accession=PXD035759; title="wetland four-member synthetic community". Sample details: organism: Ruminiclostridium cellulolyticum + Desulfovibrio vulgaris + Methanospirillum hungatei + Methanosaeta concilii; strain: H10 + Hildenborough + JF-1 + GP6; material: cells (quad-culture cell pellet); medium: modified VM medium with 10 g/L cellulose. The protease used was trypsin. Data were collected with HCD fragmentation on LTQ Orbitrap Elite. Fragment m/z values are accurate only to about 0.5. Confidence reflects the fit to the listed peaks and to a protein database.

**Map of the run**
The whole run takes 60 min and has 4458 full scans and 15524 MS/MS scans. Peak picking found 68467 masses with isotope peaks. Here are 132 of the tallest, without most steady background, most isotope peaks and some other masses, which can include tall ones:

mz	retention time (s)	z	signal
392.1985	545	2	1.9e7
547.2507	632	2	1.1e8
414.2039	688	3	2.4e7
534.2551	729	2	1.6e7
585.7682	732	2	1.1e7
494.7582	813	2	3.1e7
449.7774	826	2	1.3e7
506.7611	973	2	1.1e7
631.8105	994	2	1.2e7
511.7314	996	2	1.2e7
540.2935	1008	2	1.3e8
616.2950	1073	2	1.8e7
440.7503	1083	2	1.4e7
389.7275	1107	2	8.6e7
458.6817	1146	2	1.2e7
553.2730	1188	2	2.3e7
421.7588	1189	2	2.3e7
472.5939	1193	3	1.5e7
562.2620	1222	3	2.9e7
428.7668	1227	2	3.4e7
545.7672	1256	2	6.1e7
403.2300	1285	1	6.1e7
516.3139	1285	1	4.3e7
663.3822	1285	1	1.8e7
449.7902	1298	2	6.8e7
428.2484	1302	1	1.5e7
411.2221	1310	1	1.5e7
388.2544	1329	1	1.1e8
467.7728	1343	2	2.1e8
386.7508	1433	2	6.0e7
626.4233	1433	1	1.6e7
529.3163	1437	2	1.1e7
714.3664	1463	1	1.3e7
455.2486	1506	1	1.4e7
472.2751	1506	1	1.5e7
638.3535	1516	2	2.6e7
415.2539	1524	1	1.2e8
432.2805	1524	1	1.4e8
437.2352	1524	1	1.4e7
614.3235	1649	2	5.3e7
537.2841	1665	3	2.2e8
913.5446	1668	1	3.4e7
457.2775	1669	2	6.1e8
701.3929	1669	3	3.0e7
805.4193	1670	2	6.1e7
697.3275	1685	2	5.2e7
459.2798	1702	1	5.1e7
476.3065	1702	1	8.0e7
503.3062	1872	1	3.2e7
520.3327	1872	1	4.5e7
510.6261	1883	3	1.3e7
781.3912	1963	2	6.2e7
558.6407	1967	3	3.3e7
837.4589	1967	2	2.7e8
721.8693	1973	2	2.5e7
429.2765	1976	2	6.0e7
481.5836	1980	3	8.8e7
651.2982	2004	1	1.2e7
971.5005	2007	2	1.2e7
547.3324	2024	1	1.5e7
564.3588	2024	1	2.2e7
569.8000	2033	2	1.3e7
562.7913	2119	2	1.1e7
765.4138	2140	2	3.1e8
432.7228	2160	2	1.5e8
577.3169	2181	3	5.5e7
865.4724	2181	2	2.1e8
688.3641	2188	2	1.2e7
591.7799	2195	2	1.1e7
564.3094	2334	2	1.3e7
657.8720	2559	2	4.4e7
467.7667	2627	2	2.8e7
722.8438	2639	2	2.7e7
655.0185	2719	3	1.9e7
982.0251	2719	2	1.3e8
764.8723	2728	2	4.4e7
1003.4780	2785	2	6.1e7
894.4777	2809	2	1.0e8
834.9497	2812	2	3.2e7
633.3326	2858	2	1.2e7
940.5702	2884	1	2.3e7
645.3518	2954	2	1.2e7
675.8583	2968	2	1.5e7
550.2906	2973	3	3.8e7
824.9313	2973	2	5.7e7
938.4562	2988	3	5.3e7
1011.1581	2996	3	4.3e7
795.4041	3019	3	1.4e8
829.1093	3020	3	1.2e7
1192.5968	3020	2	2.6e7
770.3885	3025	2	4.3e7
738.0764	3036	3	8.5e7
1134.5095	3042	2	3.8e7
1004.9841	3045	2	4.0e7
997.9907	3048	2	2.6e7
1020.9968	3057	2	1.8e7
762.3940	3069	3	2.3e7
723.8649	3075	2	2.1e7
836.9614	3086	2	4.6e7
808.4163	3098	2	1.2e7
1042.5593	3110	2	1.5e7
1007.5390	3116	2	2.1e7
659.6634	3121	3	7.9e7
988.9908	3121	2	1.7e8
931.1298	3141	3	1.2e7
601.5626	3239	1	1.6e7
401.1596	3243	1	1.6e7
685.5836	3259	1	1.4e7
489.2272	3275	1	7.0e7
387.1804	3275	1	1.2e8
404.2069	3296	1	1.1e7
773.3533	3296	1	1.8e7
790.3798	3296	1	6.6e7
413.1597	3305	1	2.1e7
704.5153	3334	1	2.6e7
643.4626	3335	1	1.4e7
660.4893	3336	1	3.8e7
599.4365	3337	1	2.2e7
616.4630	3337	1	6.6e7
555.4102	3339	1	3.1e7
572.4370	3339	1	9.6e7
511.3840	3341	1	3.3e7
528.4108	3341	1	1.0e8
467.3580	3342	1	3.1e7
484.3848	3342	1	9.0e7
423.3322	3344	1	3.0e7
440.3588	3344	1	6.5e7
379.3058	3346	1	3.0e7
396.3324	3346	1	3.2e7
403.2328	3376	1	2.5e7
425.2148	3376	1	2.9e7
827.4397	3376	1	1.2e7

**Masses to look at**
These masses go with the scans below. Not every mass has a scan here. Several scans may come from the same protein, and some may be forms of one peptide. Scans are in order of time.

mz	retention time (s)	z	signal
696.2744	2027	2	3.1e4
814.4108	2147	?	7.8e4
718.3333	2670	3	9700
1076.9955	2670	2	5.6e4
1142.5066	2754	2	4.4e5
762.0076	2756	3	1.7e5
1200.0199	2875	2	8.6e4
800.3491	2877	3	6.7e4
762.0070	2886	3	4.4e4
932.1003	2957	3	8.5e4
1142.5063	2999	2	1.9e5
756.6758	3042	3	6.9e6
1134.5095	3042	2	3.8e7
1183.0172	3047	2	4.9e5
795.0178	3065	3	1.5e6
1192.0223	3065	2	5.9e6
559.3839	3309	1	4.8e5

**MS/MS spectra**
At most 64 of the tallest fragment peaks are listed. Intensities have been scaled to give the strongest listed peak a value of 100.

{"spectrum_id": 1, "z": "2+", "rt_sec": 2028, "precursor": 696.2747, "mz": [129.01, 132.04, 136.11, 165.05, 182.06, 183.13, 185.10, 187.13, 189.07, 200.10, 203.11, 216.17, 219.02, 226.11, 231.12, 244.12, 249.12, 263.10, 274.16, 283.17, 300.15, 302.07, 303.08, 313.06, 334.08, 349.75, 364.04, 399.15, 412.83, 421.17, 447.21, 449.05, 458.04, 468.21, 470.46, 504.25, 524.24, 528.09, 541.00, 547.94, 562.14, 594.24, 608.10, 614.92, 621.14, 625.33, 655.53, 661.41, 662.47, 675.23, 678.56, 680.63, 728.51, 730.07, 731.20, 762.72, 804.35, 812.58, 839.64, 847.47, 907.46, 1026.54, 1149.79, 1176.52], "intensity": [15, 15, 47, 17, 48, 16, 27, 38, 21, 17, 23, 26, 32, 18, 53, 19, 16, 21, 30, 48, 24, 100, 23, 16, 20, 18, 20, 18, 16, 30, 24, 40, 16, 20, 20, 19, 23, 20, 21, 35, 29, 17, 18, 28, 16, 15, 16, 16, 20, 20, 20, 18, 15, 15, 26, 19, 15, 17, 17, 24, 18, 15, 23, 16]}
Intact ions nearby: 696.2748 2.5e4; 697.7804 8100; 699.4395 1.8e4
Interpretation: DDAFVNNAM(ox)DTY
Confidence: 99%
Ions assigned:
- imm Y, 136.11
- y1, 182.06
- a2, 203.11
- b2, 231.12
- a3, 274.16
- y2, 283.17
- b3, 302.07
- a4, 421.17
- b4, 449.05
- b5, 547.94
- y6, 730.07
- b8, 847.47

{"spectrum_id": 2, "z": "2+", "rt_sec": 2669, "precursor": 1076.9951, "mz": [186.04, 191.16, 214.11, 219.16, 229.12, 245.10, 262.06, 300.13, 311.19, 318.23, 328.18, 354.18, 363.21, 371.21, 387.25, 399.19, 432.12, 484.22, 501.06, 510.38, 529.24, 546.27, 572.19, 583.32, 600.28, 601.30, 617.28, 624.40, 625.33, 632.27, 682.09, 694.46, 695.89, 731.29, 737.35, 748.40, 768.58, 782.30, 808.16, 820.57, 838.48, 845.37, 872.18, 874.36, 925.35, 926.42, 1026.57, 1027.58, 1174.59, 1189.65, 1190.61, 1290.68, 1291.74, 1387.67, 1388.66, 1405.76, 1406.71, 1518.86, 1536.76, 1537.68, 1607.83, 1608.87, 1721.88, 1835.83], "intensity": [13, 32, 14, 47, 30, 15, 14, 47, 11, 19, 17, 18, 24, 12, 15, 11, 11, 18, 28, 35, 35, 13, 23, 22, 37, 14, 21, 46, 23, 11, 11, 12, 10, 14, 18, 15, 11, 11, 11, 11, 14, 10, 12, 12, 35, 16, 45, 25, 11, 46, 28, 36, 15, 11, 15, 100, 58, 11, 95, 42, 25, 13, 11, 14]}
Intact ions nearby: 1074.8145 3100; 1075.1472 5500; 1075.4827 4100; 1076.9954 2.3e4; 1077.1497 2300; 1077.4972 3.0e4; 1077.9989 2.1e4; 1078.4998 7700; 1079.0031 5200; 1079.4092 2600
Interpretation: AFVNNAMDTYTSTLNFTDK
Confidence: 99%
Ions assigned:
- a2, 191.16
- b2, 219.16
- y2-17, 245.10
- y2, 262.06
- b3-18, 300.13
- b3, 318.23
- y3, 363.21
- y4, 510.38
- b5-17, 529.24
- b5, 546.27
- b6-17, 600.28
- b6-17 iso1, 601.30
- b6, 617.28
- y5, 624.40
- y5 iso1, 625.33
- y12-18^2, 694.46
- b7-17, 731.29
- y6, 737.35
- b7, 748.40
- y7-18, 820.57
- y7, 838.48
- b8-18, 845.37
- y8, 925.35
- y8 iso1, 926.42
- y9, 1026.57
- y9 iso1, 1027.58
- y10, 1189.65
- y10 iso1, 1190.61
- y11, 1290.68
- y11 iso1, 1291.74
- y12-18, 1387.67
- y12-17 or a13, 1388.66
- y12, 1405.76
- y12 iso1, 1406.71
- y13, 1536.76
- y13 iso1, 1537.68
- y14, 1607.83
- y14 iso1, 1608.87
- y15, 1721.88
- y16, 1835.83

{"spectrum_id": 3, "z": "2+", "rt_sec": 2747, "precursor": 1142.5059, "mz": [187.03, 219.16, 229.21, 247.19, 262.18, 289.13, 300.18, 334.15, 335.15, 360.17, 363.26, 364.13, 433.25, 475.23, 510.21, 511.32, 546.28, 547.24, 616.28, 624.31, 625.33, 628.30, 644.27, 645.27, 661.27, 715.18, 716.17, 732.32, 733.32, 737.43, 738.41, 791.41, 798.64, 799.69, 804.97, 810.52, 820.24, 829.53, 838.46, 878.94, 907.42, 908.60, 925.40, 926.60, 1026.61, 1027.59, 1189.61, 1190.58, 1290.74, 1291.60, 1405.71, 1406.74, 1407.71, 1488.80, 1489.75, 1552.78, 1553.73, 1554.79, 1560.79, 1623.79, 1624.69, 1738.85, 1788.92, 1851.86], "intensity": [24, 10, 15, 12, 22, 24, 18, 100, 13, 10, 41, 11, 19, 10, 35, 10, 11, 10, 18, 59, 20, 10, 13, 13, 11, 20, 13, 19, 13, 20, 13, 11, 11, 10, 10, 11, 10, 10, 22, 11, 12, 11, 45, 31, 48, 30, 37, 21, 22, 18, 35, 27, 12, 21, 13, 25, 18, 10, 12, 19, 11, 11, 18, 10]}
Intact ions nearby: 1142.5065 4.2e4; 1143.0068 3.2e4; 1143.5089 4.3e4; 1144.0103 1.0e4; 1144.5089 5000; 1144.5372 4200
Against scan 2, this peptide measures about 131.02 Da heavier. Shared peaks include that scan's y5, y6, y7, y8, y9, y10, y11 and y12.
Interpretation: DAFVNNAM(ox)DTYTSTLNFTDK
Confidence: 99%
Ions assigned:
- b2, 187.03
- y2, 262.18
- b3, 334.15
- y3, 363.26
- y3 iso1, 364.13
- b4, 433.25
- y4, 510.21
- y4 iso1, 511.32
- b5, 547.24
- y5, 624.31
- y5 iso1, 625.33
- b6-17, 644.27
- b6, 661.27
- b7, 732.32
- y6, 737.43
- y7, 838.46
- y8-18, 907.42
- y8, 925.40
- y9, 1026.61
- y9 iso1, 1027.59
- y10, 1189.61
- y10 iso1, 1190.58
- y11, 1290.74
- y11 iso1, 1291.60
- y12, 1405.71
- y12 iso1, 1406.74
- y13, 1552.78
- y13 iso1, 1553.73
- y14, 1623.79
- y14 iso1, 1624.69
- y16, 1851.86

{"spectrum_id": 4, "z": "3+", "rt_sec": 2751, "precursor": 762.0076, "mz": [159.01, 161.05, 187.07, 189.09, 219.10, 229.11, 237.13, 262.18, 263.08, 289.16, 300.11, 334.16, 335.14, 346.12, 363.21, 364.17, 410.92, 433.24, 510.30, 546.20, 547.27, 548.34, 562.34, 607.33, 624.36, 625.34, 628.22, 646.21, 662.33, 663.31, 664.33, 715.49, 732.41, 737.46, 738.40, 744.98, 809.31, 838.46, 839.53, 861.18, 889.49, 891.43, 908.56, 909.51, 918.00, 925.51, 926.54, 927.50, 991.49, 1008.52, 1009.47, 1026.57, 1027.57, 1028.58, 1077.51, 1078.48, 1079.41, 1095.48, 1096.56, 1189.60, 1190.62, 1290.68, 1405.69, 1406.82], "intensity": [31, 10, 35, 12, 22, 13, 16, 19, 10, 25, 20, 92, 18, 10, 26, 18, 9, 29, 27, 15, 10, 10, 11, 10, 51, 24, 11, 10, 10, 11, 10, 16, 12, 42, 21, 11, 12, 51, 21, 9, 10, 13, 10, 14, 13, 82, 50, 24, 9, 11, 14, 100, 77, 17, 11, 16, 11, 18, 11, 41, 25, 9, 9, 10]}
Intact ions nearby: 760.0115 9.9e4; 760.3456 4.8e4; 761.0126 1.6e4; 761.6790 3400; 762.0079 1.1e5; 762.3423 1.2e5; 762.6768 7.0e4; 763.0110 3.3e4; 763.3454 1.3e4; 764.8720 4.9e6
Same neutral mass as scan 3, in a different charge state and at about the same time. The peaks in common include scan 3's y5, y6, y7, y8, y9, y10, y11 and y12.
Interpretation: DAFVNNAM(ox)DTYTSTLNFTDK
Confidence: 99%
Ions assigned:
- a2, 159.01
- b2, 187.07
- y2, 262.18
- b3, 334.16
- y3, 363.21
- b4, 433.24
- y4, 510.30
- y5-17, 607.33
- y5, 624.36
- y5 iso1, 625.34
- y11^2, 646.21
- b7, 732.41
- y6, 737.46
- y6 iso1, 738.40
- y7, 838.46
- y7 iso1, 839.53
- y8, 925.51
- y9-18, 1008.52
- y9, 1026.57
- y9 iso1, 1027.57
- b10-18, 1077.51
- b10-17, 1078.48
- b10-17 iso1, 1079.41
- b10, 1095.48
- b10 iso1, 1096.56
- y10, 1189.60
- y10 iso1, 1190.62
- y11, 1290.68
- y12, 1405.69
- y12 iso1, 1406.82

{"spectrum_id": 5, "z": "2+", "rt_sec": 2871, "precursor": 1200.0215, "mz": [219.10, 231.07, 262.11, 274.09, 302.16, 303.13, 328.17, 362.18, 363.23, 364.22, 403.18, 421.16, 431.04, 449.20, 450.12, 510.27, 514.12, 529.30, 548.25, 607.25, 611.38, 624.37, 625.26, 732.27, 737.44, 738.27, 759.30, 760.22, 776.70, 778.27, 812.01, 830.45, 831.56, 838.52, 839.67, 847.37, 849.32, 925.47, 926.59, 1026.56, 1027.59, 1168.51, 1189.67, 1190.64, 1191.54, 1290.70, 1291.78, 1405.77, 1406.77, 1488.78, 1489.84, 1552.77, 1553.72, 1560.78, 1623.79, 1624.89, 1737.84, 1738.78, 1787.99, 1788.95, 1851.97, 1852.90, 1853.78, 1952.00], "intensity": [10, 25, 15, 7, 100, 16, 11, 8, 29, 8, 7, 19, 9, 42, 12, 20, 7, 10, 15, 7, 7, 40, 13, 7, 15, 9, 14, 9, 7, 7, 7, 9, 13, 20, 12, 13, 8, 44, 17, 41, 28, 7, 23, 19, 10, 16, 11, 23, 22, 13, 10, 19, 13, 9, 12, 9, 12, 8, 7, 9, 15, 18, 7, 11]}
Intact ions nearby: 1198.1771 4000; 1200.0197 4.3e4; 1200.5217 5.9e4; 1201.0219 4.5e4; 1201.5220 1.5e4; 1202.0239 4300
Compared with scan 4, this peptide measures about 115.03 Da heavier. Shared peaks include scan 4's y5, y6, y7, y8, y9, y10, y11 and y12. Moved by the same mass: scan 4's b2 to 302.16 (b3 here), b3 to 449.20 (b4 here), b4 to 548.25 (b5 here), b7 to 847.37 (b8 here).
Interpretation: DDAFVNNAM(ox)DTYTSTLNFTDK
Confidence: 99%
Ions assigned:
- b2, 231.07
- y2, 262.11
- a3, 274.09
- b3, 302.16
- y3, 363.23
- y3 iso1, 364.22
- a4, 421.16
- b4, 449.20
- b4 iso1, 450.12
- y4, 510.27
- b5, 548.25
- y5-17, 607.25
- y5, 624.37
- y5 iso1, 625.26
- y6, 737.44
- y6 iso1, 738.27
- b7-17, 759.30
- b7-17 iso1, 760.22
- b8-17, 830.45
- y7, 838.52
- y7 iso1, 839.67
- b8, 847.37
- y8, 925.47
- y9, 1026.56
- y9 iso1, 1027.59
- y10, 1189.67
- y10 iso1, 1190.64
- y11, 1290.70
- y11 iso1, 1291.78
- y12, 1405.77
- y12 iso1, 1406.77
- y13, 1552.77
- y13 iso1, 1553.72
- y14, 1623.79
- y14 iso1, 1624.89
- y15, 1737.84
- y15 iso1, 1738.78
- y16, 1851.97
- y16 iso1, 1852.90

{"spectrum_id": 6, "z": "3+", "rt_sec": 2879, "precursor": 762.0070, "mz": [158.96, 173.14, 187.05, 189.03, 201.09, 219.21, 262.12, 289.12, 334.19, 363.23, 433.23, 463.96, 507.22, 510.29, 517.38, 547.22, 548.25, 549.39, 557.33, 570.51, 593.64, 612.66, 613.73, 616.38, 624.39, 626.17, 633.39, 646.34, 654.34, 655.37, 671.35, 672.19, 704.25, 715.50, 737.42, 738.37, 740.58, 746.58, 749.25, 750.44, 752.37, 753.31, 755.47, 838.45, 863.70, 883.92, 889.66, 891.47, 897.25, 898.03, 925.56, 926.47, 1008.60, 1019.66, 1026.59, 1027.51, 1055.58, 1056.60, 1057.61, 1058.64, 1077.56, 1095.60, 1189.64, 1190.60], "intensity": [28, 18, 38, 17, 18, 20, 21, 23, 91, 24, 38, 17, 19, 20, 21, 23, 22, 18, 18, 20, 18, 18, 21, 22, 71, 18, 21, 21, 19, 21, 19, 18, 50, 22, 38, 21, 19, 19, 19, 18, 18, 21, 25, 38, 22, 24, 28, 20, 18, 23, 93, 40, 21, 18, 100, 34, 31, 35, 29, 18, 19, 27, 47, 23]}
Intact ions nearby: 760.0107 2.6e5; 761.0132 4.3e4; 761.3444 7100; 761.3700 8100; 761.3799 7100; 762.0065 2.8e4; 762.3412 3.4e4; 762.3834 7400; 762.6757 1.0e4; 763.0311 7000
The same precursor as scan 4, but 2 min later. Recurring here: that scan's y3, y4, y5, y6, y7, y8, y9 and y10.
Interpretation: DAFVNNAM(ox)DTYTSTLNFTDK
Confidence: 99%
Ions assigned:
- b2, 187.05
- y2, 262.12
- b3, 334.19
- y3, 363.23
- b4, 433.23
- y4, 510.29
- b5, 547.22
- y5, 624.39
- b12-18^2, 671.35
- y6, 737.42
- y6 iso1, 738.37
- y7, 838.45
- y8, 925.56
- y9, 1026.59
- y9 iso1, 1027.51
- b10, 1095.60
- y10, 1189.64
- y10 iso1, 1190.60

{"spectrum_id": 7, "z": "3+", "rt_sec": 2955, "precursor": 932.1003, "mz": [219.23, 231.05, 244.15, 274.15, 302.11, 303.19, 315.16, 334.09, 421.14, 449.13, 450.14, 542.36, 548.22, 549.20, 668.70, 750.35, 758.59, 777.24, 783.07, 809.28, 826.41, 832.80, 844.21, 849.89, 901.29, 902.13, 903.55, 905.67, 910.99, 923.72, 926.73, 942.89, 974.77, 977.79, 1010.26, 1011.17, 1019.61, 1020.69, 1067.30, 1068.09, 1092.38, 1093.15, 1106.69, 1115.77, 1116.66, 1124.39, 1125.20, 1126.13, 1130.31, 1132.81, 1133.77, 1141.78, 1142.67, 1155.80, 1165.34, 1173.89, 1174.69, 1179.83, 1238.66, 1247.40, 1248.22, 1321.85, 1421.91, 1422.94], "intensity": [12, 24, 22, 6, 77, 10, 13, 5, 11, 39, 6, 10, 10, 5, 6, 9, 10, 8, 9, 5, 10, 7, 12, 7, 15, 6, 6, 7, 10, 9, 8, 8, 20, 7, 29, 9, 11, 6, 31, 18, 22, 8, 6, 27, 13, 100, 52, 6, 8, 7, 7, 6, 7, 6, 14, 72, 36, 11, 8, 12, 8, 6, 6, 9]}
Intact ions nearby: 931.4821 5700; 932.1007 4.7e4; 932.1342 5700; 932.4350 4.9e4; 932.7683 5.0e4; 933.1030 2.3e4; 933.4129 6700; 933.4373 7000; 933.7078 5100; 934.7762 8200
Relative to scan 5, this peptide measures about 395.25 Da heavier. The peaks in common include that scan's b2, b3, b4 and b5. Moved by the same mass: scan 5's y3 to 758.59 (y7 here), y4 to 905.67 (y8 here), y5 to 1019.61 (y9 here), y6 to 1132.81 (y10 here), y9 to 1421.91 (y13 here).
Interpretation: DDAFVNNAM(ox)DTYTSTLNFTDKVAPK
Confidence: 99%
Ions assigned:
- b2, 231.05
- y2, 244.15
- a3, 274.15
- b3, 302.11
- y3, 315.16
- a4, 421.14
- b4, 449.13
- b4 iso1, 450.14
- y5, 542.36
- b5, 548.22
- y7, 758.59
- y21^3, 783.07
- y16^2, 901.29
- y8, 905.67
- y17^2, 974.77
- y18^2 or b18-18^2, 1010.26
- y9, 1019.61
- y9 iso1, 1020.69
- y19^2, 1067.30
- b10-17, 1092.38
- y20^2, 1124.39
- y10, 1132.81
- y21^2, 1173.89
- y22^2, 1247.40
- y13, 1421.91

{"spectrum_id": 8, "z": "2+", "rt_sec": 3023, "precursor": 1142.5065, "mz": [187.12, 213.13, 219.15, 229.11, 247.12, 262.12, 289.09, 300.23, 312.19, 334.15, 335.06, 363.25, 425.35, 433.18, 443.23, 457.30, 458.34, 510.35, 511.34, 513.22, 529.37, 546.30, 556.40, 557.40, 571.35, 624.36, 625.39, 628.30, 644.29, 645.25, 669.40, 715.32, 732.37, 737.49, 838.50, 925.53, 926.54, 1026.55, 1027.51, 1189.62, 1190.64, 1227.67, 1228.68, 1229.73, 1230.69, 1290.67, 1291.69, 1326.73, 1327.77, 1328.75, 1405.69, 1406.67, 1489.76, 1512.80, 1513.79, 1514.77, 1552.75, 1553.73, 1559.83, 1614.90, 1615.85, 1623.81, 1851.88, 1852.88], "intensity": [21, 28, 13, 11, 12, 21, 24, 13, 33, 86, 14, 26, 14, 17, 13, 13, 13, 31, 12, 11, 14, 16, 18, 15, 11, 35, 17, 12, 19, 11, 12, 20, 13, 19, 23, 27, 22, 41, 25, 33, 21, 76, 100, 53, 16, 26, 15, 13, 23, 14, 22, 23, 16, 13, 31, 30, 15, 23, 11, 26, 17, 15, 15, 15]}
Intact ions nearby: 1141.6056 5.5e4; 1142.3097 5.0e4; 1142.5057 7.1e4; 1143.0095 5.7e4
Same neutral mass as scan 6, at another charge, but 2 min later. The peaks in common include that scan's y3, y4, y5, y6, y7, y8, y9 and y10.
Interpretation: DAFVNNAM(ox)DTYTSTLNFTDK
Confidence: 99%
Ions assigned:
- b2, 187.12
- y2, 262.12
- b3, 334.15
- y3, 363.25
- b4, 433.18
- y4, 510.35
- y4 iso1, 511.34
- b5-18, 529.37
- y5, 624.36
- y5 iso1, 625.39
- b6-17, 644.29
- b7-17, 715.32
- b7, 732.37
- y6, 737.49
- y7, 838.50
- y8, 925.53
- y9, 1026.55
- y9 iso1, 1027.51
- y10, 1189.62
- y10 iso1, 1190.64
- y11, 1290.67
- y11 iso1, 1291.69
- y12, 1405.69
- y12 iso1, 1406.67
- y13, 1552.75
- y14, 1623.81
- y16, 1851.88
- y16 iso1, 1852.88

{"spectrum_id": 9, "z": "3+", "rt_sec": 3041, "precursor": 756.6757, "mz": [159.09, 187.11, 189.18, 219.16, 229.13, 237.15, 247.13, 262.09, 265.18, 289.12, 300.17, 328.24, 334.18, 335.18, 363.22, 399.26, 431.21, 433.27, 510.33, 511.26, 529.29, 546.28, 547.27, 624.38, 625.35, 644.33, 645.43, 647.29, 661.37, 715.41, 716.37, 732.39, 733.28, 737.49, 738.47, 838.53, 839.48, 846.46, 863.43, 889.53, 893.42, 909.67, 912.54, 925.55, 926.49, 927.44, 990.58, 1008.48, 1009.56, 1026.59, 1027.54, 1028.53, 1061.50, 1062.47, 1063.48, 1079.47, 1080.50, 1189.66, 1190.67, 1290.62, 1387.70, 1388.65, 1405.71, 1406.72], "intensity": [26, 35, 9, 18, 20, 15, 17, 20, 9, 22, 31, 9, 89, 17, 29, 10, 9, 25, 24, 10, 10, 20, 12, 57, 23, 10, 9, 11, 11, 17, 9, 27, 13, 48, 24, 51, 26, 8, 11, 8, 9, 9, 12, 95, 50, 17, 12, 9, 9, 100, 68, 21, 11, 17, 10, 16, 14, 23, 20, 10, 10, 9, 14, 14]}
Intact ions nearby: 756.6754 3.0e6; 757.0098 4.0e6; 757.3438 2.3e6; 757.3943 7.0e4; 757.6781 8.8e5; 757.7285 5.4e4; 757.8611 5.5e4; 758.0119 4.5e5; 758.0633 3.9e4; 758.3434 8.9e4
Against scan 3, the neutral mass is about 15.99 Da lighter. Shared peaks include that scan's y5, y6, y7, y8, y9, y10, y11 and y12.
Interpretation: DAFVNNAMDTYTSTLNFTDK
Confidence: 99%
Ions assigned:
- a2, 159.09
- b2, 187.11
- y2, 262.09
- b3, 334.18
- y3, 363.22
- b4, 433.27
- y4, 510.33
- y4 iso1, 511.26
- b5-18, 529.29
- y5, 624.38
- y5 iso1, 625.35
- b6-17, 644.33
- b6, 661.37
- b7-17, 715.41
- b7-17 iso1, 716.37
- b7, 732.39
- b7 iso1, 733.28
- y6, 737.49
- y6 iso1, 738.47
- y7, 838.53
- y7 iso1, 839.48
- b8-17, 846.46
- b8, 863.43
- y16-18^2, 909.67
- y8, 925.55
- y8 iso1, 926.49
- y9, 1026.59
- y9 iso1, 1027.54
- b19^2 or b10-18, 1061.50
- b10, 1079.47
- y10, 1189.66
- y10 iso1, 1190.67
- y11, 1290.62
- y12-18, 1387.70
- y12-18 iso1, 1388.65
- y12, 1405.71
- y12 iso1, 1406.72

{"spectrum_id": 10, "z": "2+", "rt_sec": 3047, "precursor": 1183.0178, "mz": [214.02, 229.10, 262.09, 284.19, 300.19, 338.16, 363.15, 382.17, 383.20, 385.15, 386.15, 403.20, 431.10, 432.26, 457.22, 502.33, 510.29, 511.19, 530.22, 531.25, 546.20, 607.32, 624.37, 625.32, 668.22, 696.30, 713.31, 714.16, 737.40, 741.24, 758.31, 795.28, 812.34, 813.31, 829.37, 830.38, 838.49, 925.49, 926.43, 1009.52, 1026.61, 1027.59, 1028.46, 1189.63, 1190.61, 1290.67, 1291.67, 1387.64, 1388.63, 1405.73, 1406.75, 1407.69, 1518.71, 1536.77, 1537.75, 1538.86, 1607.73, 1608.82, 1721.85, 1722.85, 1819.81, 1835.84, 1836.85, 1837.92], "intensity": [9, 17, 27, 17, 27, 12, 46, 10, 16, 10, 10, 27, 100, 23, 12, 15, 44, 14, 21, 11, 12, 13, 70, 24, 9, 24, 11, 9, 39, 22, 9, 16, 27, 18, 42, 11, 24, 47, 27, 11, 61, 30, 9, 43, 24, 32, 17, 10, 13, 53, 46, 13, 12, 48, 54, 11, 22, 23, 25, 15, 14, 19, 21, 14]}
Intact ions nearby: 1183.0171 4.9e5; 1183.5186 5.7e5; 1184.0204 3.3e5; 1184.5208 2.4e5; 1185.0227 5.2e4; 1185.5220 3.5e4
Interpretation: D(-h2o)DAFVNNAMDTYTSTLNFTDK
Confidence: 45%
Close rivals: DD(-h2o)AFVNNAMDTYTSTLNFTDK (45%)
These differ only in where the modification sits.
Ions assigned, taking the likeliest candidate:
- y2, 262.09
- b3, 284.19
- y3, 363.15
- a4, 403.20
- b4, 431.10
- b4 iso1, 432.26
- a5, 502.33
- y4, 510.29
- y4 iso1, 511.19
- b5, 530.22
- y5-17, 607.32
- y5, 624.37
- y5 iso1, 625.32
- y6, 737.40
- b7-17, 741.24
- b7, 758.31
- b8-17, 812.34
- b8-17 iso1, 813.31
- b8, 829.37
- b8 iso1, 830.38
- y7, 838.49
- y8, 925.49
- y8 iso1, 926.43
- y9-17, 1009.52
- y9, 1026.61
- y9 iso1, 1027.59
- y10, 1189.63
- y10 iso1, 1190.61
- y11, 1290.67
- y11 iso1, 1291.67
- y12-18, 1387.64
- y12-17, 1388.63
- y12, 1405.73
- y12 iso1, 1406.75
- y13-18, 1518.71
- y13, 1536.77
- y13 iso1, 1537.75
- y14, 1607.73
- y14 iso1, 1608.82
- y15, 1721.85
- y15 iso1, 1722.85
- y16, 1835.84
- y16 iso1, 1836.85

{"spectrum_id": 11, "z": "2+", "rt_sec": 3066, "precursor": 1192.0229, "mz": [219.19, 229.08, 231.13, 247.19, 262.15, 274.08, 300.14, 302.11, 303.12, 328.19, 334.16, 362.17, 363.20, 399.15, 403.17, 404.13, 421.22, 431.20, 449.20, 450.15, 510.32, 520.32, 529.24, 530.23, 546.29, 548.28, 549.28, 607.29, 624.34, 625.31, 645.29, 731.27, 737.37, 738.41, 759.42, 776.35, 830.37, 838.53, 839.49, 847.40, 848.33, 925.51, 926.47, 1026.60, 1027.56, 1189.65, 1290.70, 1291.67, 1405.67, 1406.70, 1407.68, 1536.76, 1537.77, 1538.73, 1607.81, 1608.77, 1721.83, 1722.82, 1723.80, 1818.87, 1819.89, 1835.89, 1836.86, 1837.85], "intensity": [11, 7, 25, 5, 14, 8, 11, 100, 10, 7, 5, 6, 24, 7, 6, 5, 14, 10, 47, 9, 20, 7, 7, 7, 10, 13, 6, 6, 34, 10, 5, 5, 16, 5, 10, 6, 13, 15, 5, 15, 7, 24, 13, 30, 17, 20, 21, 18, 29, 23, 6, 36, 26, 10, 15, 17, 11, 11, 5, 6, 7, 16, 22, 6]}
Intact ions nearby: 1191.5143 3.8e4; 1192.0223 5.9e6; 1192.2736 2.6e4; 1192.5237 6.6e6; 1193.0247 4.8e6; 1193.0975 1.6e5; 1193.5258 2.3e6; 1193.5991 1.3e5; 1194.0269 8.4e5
Relative to scan 5, this peptide measures about 16.00 Da lighter. Shared peaks include scan 5's y5, y6, y7, y8, y9, y10, y11 and y12. Shifted by that mass: that scan's y13 to 1536.76, y14 to 1607.81, y15 to 1721.83, y16 to 1835.89.
Interpretation: DDAFVNNAMDTYTSTLNFTDK
Confidence: 99%
Ions assigned:
- b2, 231.13
- y2, 262.15
- a3, 274.08
- b3, 302.11
- y3, 363.20
- a4, 421.22
- b4-18, 431.20
- b4, 449.20
- b4 iso1, 450.15
- y4, 510.32
- a5, 520.32
- b5, 548.28
- b5 iso1, 549.28
- y5-17, 607.29
- y5, 624.34
- y5 iso1, 625.31
- b6-17, 645.29
- y6, 737.37
- y6 iso1, 738.41
- b7-17, 759.42
- b7, 776.35
- b8-17, 830.37
- y7, 838.53
- y7 iso1, 839.49
- b8, 847.40
- b8 iso1, 848.33
- y8, 925.51
- y8 iso1, 926.47
- y9, 1026.60
- y9 iso1, 1027.56
- y10, 1189.65
- y11, 1290.70
- y11 iso1, 1291.67
- y12, 1405.67
- y12 iso1, 1406.70
- y13, 1536.76
- y13 iso1, 1537.77
- y14, 1607.81
- y14 iso1, 1608.77
- y15, 1721.83
- y15 iso1, 1722.82
- y16-17, 1818.87
- y16-17 iso1, 1819.89
- y16, 1835.89

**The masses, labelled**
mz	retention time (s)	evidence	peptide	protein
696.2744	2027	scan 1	DDAFVNNAM(ox)DTY	SLH domain-containing protein (B8I1Q1)
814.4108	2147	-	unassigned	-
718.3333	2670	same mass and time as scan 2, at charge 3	AFVNNAMDTYTSTLNFTDK	SLH domain-containing protein (B8I1Q1)
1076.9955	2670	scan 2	AFVNNAMDTYTSTLNFTDK	SLH domain-containing protein (B8I1Q1)
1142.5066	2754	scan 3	DAFVNNAM(ox)DTYTSTLNFTDK	SLH domain-containing protein (B8I1Q1)
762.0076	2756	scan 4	DAFVNNAM(ox)DTYTSTLNFTDK	SLH domain-containing protein (B8I1Q1)
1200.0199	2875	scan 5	DDAFVNNAM(ox)DTYTSTLNFTDK	SLH domain-containing protein (B8I1Q1)
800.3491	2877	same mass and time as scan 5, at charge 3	DDAFVNNAM(ox)DTYTSTLNFTDK	SLH domain-containing protein (B8I1Q1)
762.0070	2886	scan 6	DAFVNNAM(ox)DTYTSTLNFTDK	SLH domain-containing protein (B8I1Q1)
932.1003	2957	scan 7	DDAFVNNAM(ox)DTYTSTLNFTDKVAPK	SLH domain-containing protein (B8I1Q1)
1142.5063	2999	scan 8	DAFVNNAM(ox)DTYTSTLNFTDK	SLH domain-containing protein (B8I1Q1)
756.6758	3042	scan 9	DAFVNNAMDTYTSTLNFTDK	SLH domain-containing protein (B8I1Q1)
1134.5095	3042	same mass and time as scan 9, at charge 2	DAFVNNAMDTYTSTLNFTDK	SLH domain-containing protein (B8I1Q1)
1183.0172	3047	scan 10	D(-h2o)DAFVNNAMDTYTSTLNFTDK (site uncertain)	SLH domain-containing protein (B8I1Q1)
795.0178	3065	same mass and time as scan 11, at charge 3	DDAFVNNAMDTYTSTLNFTDK	SLH domain-containing protein (B8I1Q1)
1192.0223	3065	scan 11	DDAFVNNAMDTYTSTLNFTDK	SLH domain-containing protein (B8I1Q1)
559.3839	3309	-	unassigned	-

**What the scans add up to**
- Scans 1, 2, 3, 4, 5, 6, 7, 8, 9, 10 and 11: 5 peptides of SLH domain-containing protein (Ccel_3398, B8I1Q1). These scans cover residues 626-650 of its 974 residues.